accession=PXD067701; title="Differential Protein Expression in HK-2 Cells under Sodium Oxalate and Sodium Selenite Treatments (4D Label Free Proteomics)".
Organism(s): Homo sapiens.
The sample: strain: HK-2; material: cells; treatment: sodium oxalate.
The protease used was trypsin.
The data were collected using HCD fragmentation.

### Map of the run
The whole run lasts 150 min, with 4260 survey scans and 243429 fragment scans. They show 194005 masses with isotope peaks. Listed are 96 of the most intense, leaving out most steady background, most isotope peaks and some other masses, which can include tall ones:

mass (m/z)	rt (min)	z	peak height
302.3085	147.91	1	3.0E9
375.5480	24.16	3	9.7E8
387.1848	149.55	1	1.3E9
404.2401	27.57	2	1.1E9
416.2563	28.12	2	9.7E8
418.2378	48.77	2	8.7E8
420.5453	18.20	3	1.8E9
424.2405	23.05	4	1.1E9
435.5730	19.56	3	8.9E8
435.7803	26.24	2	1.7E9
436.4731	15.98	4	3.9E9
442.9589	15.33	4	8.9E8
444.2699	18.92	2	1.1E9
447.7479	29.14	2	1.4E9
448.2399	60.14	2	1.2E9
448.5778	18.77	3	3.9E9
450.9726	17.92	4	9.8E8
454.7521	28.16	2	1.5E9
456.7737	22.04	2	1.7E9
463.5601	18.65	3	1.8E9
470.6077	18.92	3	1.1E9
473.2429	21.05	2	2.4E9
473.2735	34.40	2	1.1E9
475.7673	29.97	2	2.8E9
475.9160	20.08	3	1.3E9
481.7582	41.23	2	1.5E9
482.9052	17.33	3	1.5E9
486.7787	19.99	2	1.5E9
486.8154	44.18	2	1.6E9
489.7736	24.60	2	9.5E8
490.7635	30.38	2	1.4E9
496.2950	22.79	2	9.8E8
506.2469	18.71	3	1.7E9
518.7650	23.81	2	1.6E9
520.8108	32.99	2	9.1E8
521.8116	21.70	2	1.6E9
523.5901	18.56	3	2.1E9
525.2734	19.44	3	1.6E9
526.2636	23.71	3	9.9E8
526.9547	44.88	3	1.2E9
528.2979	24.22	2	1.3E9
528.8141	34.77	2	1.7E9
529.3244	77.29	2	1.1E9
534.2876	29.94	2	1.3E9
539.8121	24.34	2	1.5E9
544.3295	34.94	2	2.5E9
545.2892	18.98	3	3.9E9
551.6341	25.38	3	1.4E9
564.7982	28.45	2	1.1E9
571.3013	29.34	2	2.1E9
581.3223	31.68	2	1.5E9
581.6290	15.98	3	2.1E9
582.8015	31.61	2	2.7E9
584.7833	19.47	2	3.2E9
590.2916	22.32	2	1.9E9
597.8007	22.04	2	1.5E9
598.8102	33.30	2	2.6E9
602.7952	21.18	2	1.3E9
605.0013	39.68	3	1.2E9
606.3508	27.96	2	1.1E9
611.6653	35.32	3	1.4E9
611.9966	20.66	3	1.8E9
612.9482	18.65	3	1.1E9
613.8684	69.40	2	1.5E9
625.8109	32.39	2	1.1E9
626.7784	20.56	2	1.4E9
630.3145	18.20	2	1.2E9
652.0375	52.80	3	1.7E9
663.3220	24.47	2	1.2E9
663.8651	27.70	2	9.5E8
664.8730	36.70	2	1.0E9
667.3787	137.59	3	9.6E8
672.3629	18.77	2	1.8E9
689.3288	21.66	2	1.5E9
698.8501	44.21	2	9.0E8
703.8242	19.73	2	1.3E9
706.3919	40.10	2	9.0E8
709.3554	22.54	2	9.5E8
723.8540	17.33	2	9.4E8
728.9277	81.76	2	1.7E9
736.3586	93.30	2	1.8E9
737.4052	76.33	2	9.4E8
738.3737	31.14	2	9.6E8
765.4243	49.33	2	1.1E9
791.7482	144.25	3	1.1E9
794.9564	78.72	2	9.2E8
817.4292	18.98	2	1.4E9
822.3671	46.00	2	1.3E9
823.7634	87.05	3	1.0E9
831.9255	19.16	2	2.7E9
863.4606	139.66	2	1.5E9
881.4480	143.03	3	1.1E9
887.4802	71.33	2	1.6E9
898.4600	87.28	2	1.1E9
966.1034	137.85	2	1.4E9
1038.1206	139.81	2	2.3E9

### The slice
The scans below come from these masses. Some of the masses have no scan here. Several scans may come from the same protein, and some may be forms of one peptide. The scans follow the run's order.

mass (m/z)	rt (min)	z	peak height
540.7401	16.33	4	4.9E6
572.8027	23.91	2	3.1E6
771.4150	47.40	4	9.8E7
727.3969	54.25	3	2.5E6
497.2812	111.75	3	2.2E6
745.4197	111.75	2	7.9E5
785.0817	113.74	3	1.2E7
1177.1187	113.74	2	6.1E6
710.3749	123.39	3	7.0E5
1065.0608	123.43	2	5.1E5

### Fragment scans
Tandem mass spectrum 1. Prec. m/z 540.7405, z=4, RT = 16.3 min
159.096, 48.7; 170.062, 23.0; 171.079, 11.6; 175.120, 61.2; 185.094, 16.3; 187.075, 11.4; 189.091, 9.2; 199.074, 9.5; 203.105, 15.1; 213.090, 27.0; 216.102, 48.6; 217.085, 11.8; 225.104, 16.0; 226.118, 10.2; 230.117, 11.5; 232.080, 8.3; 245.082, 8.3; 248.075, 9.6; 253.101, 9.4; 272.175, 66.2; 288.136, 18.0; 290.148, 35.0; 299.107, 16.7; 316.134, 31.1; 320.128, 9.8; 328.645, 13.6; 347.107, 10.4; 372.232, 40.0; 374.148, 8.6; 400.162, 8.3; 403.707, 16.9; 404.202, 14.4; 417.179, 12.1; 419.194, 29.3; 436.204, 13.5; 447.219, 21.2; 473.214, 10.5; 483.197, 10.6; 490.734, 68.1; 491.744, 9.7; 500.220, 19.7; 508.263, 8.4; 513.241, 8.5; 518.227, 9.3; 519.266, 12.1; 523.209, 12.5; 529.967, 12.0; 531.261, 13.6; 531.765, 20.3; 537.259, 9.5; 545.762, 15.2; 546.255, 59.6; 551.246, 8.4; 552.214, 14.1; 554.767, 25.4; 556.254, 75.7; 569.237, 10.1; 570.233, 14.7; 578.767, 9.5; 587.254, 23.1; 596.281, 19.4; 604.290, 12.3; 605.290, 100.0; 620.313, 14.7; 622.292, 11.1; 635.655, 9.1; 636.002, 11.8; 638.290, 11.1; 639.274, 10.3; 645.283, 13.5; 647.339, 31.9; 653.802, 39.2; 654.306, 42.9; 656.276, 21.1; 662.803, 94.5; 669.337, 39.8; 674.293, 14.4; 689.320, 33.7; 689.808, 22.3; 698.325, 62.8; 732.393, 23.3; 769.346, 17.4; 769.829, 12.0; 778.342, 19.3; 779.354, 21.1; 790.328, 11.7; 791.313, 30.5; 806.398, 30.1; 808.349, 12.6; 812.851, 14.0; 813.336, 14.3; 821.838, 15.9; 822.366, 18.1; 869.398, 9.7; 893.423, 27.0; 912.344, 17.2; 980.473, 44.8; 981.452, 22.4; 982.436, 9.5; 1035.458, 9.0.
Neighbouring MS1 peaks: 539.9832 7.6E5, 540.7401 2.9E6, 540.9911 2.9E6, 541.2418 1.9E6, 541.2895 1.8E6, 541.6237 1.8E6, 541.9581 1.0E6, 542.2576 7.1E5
Suggested sequence: WETTSC(cam)ADTQSSHLHEDR
Estimated confidence: 99%
Explained peaks:
imm W	159.096
y1	175.120
internal-TT-H2O	185.094
internal-AD	187.075
internal-DT-H2O	199.074
internal-TT	203.105
internal-QS	216.102
internal-DT	217.085
internal-TQ	230.117
internal-SC(cam)	248.075
a2	288.136
y2	290.148
b2	316.134
internal-C(cam)AD	347.107
y6++	403.707
b3	417.179
y3	419.194
y7++	447.219
y8++	490.734
b4-H2O	500.220
b4	518.227
y9-H2O++	545.762
y9-NH3++	546.255
y9++	554.767
y4	556.254
b5-H2O	587.254
y10-H2O++	596.281
y10++	605.290
y11-H2O++	653.802
y11-H2O++ isotope	654.306
y11++	662.803
y5	669.337
y12-H2O++	689.320
y12-NH3++	689.808
y12++	698.325
y13-H2O++	769.346
y13-NH3++	769.829
y13++	778.342
y6	806.398
y14-H2O++	812.851
y14-NH3++	813.336
y7	893.423
y8	980.473

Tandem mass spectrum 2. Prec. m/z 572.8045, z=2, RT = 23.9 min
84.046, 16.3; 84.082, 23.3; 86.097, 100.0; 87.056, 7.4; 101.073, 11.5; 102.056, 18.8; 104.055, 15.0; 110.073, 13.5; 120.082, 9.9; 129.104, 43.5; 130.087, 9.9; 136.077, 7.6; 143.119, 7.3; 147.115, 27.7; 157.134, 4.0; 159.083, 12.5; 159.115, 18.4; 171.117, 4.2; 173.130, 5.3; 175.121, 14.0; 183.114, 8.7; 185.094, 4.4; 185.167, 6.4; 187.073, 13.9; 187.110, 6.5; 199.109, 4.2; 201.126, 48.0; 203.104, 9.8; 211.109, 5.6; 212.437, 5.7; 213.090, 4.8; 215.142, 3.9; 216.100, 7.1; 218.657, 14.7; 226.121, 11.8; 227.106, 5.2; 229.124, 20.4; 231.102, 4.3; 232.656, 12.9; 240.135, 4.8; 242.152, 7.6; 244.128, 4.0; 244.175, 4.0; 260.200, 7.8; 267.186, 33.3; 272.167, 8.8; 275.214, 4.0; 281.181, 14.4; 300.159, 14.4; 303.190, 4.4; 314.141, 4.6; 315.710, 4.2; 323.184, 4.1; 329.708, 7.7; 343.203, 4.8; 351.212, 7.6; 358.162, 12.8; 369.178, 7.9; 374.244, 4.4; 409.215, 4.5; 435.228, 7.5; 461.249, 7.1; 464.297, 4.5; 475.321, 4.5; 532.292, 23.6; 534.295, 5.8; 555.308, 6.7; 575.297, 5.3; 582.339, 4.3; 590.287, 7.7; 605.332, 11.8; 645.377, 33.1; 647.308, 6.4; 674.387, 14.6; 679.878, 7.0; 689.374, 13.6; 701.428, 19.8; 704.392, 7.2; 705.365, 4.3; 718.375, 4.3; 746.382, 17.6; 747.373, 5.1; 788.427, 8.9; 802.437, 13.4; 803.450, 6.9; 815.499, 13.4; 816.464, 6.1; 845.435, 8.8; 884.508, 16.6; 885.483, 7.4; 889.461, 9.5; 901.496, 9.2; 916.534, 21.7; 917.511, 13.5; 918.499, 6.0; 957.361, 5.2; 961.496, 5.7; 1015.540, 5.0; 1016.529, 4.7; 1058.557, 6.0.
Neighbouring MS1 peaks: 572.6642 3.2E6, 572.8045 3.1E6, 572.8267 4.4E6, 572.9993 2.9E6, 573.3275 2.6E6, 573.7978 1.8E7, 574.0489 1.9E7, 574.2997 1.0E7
Suggested sequence: EGLVEGGENIK
Estimated confidence: 85%
Explained peaks:
imm E-H2O	84.046
imm K-NH3	84.082
imm L/I	86.097
imm N	87.056
a1	102.056
y1-H2O	129.104
y1-NH3	130.087
y1	147.115
b2	187.073
y2	260.200
a3	272.167
b3	300.159
y3	374.244
y7	746.382
y8	845.435
y10	1015.540

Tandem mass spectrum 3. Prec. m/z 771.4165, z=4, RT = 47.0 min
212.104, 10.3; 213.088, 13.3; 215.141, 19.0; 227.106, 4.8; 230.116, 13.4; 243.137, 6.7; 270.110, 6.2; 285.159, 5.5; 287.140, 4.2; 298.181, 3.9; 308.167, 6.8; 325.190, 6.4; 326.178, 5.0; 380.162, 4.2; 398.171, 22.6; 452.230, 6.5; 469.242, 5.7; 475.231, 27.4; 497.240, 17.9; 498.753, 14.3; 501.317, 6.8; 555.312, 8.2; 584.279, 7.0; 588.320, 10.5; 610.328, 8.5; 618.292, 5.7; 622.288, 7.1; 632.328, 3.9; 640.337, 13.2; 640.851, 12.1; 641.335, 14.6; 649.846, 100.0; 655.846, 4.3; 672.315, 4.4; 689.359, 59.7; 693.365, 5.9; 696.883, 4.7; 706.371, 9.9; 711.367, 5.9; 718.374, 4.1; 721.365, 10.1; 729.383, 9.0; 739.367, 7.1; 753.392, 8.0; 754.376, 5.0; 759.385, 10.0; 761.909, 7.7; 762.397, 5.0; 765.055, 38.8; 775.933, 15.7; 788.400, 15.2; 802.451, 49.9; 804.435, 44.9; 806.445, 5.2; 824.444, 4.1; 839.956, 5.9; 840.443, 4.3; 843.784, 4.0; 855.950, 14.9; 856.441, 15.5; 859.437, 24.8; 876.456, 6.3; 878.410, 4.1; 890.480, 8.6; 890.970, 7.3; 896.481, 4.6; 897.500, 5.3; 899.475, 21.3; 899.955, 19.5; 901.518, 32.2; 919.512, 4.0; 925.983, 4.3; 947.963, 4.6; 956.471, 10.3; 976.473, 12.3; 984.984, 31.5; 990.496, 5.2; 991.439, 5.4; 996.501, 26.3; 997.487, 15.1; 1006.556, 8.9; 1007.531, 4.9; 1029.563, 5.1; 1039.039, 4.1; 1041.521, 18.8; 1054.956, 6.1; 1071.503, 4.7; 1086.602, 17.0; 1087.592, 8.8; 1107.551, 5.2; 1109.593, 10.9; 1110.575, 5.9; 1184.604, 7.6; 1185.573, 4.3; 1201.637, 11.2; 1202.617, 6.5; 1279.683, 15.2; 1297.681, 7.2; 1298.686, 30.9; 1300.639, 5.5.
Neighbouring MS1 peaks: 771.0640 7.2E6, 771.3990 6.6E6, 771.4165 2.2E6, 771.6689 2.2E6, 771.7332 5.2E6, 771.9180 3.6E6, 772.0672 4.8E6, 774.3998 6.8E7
Suggested sequence: SKPELPPGLSPEATAPVTPSRPEGGEPGLSK
Estimated confidence: 90%
Explained peaks:
b5	555.312
y13++	655.846
y28++++	693.365
y14++	706.371
b15-H2O++	729.383
y16++	804.435
b8	806.445
y17++	839.956
y18++	890.480
b9-H2O	901.518
b9	919.512
y19++	925.983
y20++	990.496
b10	1006.556
y21++	1039.039
b11-NH3	1086.602
Likely co-fragmented peptide: QTIGNSC(cam)GTIGLIHAVANNQDK [z=3] - b2 230.116, y5 618.292, y7 788.400, y8 859.437, y12 1279.683

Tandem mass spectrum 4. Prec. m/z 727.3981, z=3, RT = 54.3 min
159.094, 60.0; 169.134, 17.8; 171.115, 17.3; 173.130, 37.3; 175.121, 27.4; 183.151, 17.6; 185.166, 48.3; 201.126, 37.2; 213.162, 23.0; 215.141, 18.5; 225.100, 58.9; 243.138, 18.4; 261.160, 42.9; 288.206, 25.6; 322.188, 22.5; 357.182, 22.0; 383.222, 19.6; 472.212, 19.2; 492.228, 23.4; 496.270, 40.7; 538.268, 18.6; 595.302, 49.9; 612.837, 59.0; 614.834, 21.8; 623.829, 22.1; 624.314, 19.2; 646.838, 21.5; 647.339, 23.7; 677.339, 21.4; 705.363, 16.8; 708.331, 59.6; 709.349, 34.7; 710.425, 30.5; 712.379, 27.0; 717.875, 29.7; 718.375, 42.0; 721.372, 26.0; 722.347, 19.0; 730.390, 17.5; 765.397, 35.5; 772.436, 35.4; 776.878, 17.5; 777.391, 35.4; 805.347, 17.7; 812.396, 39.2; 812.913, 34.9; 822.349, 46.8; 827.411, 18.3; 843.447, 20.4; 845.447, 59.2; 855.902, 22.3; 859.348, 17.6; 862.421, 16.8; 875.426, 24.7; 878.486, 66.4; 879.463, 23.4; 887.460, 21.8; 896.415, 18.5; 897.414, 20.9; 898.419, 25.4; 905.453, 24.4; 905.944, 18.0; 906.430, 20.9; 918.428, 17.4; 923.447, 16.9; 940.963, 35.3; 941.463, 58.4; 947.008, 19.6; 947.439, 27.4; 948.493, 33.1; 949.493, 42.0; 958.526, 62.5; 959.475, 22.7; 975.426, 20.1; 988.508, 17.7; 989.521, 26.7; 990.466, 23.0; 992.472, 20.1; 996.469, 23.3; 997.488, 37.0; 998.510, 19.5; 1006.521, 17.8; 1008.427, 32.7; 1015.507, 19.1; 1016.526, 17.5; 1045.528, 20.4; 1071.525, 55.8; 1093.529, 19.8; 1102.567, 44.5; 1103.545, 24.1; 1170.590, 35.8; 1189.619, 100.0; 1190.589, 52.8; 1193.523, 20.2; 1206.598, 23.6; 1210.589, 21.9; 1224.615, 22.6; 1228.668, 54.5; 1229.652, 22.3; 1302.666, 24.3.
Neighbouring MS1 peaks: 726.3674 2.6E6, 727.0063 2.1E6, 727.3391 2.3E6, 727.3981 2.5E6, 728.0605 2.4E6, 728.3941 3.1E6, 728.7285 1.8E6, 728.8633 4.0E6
Suggested sequence: TVAHSPTALISGGTDTHLVFR
Estimated confidence: 99%
Explained peaks:
a2	173.130
y1	175.121
b2	201.126
y2	322.188
y11++	595.302
b14++	647.339
parent-H2O+++	721.372
b8	765.397
y6	772.436
b9	878.486
y7	887.460
y8	988.508
y9	1045.528
y10	1102.567
y11	1189.619
y12	1302.666

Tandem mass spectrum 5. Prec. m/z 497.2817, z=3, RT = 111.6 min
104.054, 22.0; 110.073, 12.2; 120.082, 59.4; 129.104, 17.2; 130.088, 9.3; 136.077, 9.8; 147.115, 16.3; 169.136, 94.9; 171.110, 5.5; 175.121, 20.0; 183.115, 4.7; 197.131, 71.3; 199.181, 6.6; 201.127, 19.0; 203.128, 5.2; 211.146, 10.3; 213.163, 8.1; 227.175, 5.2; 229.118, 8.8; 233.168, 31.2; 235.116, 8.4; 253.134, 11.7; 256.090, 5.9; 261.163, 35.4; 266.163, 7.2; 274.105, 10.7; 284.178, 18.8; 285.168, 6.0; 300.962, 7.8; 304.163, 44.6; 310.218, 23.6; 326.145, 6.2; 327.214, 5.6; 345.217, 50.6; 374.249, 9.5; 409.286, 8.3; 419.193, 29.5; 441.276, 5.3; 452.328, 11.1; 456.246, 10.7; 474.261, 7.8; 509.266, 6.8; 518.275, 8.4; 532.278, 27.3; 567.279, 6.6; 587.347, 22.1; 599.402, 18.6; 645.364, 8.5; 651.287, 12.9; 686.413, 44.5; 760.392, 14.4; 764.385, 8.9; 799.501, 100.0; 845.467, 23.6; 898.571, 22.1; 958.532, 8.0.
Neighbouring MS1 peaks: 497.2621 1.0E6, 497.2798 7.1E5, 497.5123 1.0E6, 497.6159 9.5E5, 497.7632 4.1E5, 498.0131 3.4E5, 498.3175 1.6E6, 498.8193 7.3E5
Suggested sequence: KPLLFMDLLDER
Estimated confidence: 99%
Explained peaks:
imm M	104.054
imm F	120.082
y1	175.121
y2	304.163
internal-LLF	374.249
y3	419.193
b4	452.328
y4	532.278
b5	599.402
y5	645.364
y6	760.392
b7	845.467

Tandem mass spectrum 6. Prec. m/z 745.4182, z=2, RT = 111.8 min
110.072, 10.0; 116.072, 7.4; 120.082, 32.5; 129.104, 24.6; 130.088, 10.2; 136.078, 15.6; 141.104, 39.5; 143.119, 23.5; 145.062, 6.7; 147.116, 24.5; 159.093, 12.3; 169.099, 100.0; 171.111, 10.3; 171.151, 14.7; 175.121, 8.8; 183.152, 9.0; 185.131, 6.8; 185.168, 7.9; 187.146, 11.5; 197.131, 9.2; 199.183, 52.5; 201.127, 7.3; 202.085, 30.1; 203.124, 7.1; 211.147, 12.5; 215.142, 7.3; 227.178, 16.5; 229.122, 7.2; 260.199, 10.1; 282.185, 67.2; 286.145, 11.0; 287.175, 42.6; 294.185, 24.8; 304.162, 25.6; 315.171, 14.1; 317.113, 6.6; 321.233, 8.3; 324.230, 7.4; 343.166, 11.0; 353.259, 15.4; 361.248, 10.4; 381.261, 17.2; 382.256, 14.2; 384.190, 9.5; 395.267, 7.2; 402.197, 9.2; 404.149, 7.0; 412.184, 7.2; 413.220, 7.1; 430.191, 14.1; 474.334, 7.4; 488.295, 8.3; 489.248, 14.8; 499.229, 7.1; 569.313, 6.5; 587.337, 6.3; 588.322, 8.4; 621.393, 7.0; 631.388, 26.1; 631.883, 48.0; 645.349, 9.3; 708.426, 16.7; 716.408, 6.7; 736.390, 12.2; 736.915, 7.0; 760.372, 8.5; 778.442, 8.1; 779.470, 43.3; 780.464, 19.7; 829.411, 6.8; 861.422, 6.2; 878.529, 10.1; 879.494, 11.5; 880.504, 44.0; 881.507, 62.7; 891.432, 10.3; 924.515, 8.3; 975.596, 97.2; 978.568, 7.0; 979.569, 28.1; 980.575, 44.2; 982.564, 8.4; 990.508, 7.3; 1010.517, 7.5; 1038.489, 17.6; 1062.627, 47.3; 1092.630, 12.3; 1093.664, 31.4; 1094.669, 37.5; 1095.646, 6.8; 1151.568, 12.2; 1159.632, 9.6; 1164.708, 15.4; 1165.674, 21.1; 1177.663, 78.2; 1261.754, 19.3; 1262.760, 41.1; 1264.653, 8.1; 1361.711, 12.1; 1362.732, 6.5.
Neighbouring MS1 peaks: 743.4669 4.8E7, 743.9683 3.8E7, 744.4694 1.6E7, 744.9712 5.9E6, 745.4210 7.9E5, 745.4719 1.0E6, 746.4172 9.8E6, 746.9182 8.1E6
The same neutral mass as scan 5, at another charge and at about the same time. The peaks in common include that scan's y1, y2 and y5.
Suggested sequence: KPLLFMDLLDER
Estimated confidence: 90%
Explained peaks:
imm F	120.082
y1	175.121
y2-H2O	286.145
y2	304.162
b3-H2O	321.233
y5	645.349
parent-H2O++	736.390
y6	760.372
y7	891.432
y8	1038.489
y9	1151.568
y10	1264.653
y11	1361.711

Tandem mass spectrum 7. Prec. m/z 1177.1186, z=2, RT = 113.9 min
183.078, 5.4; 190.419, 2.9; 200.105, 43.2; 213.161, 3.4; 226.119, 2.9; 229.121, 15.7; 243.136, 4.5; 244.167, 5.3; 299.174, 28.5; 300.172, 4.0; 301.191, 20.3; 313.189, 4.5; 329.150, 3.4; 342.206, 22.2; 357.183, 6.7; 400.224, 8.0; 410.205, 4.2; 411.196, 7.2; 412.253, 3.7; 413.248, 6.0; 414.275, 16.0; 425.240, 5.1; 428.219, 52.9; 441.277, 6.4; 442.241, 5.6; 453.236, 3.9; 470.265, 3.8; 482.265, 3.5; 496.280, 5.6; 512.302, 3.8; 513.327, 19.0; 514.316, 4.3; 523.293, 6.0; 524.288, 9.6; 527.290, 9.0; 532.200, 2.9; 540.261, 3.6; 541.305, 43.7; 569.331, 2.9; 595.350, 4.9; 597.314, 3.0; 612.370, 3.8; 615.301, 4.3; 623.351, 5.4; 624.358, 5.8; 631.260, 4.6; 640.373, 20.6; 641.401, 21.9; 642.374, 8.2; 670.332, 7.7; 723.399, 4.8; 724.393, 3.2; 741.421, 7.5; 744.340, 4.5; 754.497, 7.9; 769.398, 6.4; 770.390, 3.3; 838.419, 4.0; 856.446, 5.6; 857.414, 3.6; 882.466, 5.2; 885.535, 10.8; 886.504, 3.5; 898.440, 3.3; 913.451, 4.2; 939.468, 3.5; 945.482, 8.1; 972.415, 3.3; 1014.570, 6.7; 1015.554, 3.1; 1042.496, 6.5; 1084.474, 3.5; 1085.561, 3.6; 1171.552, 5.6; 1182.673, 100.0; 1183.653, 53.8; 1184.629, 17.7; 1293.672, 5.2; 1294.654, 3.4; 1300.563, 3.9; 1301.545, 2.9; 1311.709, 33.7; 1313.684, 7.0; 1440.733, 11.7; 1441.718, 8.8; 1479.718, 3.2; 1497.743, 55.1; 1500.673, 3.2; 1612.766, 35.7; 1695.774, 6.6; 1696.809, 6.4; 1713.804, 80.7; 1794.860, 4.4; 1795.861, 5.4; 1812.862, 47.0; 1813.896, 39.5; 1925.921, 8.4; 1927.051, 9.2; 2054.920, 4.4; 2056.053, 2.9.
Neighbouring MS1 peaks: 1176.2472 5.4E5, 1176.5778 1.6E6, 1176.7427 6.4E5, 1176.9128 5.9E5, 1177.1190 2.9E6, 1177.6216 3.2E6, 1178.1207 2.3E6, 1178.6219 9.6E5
Suggested sequence: AQVEIVTDGEEPAEMIQVLGPK
Estimated confidence: 90%
Explained peaks:
b2-NH3	183.078
b2	200.105
internal-IV	213.161
internal-VE	229.121
internal-EI	243.136
y2	244.167
b3	299.174
y3	301.191
internal-VEI	342.206
internal-QVE	357.183
a4	400.224
b4-H2O	410.205
b4-NH3	411.196
y4	414.275
b4	428.219
internal-VEIV	441.277
internal-QVEI	470.265
b5-H2O	523.293
b5	541.305
b6-NH3	623.351
b6	640.373
y6	641.401
internal-PAEMIQ	670.332
b7-H2O	723.399
b7-NH3	724.393
b7	741.421
y7	754.497
b8-H2O	838.419
b8	856.446
y16++	857.414
y8	885.535
y17-NH3++	898.440
b9	913.451
y9	1014.570
b10	1042.496
b11	1171.552
y11	1182.673
y12-H2O	1293.672
y12-NH3	1294.654
y12	1311.709
y13	1440.733
y14	1497.743
y15	1612.766
b16-NH3	1695.774
y16-NH3	1696.809
y16	1713.804
y17-H2O	1794.860
y17-NH3	1795.861

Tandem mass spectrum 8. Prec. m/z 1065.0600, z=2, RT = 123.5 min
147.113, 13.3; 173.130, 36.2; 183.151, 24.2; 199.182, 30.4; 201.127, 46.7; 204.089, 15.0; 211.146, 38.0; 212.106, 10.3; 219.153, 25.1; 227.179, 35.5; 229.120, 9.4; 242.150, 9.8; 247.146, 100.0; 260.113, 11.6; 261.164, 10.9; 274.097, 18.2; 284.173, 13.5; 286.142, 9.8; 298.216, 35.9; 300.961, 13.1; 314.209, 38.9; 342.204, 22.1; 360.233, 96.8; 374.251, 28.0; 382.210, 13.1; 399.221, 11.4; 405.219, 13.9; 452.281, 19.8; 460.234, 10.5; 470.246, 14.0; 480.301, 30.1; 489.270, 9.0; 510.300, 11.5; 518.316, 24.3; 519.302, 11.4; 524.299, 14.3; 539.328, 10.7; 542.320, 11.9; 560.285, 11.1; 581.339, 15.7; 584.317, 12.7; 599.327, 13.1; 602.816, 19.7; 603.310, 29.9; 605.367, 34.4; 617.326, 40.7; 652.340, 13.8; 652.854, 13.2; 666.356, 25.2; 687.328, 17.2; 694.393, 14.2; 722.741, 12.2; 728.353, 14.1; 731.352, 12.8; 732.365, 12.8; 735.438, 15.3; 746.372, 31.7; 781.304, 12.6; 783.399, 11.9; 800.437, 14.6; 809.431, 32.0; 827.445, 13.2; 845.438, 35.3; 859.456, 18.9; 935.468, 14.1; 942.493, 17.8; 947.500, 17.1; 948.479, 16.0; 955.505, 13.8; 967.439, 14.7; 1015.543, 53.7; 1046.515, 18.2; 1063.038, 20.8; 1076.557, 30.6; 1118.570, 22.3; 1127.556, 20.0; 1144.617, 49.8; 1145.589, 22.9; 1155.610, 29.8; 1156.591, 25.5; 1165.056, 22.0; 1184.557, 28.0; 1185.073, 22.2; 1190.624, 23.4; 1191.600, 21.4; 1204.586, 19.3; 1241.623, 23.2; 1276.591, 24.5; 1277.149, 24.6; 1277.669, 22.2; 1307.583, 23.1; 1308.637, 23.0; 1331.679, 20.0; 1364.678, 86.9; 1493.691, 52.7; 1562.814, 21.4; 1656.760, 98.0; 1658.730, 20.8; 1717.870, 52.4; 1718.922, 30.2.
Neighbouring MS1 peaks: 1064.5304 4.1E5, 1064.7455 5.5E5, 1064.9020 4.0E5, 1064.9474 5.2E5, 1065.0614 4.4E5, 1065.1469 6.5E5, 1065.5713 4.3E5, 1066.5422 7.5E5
Relative to scan 2, the neutral mass is about 984.51 Da heavier. Recurring here: that scan's y1, y7, y8 and y10.
Suggested sequence: VFLIYEGYEGLVEGGENIK
Estimated confidence: 99%
Explained peaks:
y1	147.113
a2	219.153
b2	247.146
internal-VEG	286.142
internal-LVE	342.204
b3	360.233
y6	617.326
y7-H2O	728.353
y7	746.372
y8	845.438
y10	1015.543
y11-NH3	1127.556
y13	1364.678
y14	1493.691
y15	1656.760

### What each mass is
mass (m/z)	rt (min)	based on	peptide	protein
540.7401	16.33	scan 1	WETTSC(cam)ADTQSSHLHEDR	TAPBPL
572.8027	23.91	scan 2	EGLVEGGENIK	PFKL
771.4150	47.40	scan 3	SKPELPPGLSPEATAPVTPSRPEGGEPGLSK	PYM1
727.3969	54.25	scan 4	TVAHSPTALISGGTDTHLVFR	UTP4
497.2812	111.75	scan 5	KPLLFMDLLDER	UTP4
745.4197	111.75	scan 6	KPLLFMDLLDER	UTP4
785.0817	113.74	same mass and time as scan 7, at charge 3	AQVEIVTDGEEPAEMIQVLGPK	CAPG
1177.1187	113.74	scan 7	AQVEIVTDGEEPAEMIQVLGPK	CAPG
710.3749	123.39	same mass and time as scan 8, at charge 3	VFLIYEGYEGLVEGGENIK	PFKL
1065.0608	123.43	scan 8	VFLIYEGYEGLVEGGENIK	PFKL

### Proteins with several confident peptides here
- Scans 2 and 8: 2 peptides of ATP-dependent 6-phosphofructokinase, liver type (PFKL, P17858). These scans cover residues 48-66 of its 780 residues.
- Scans 4, 5 and 6: 2 peptides of U3 small nucleolar RNA-associated protein 4 homolog (UTP4, Q969X6). These scans cover residues 292-312 and 648-659 of its 686 residues.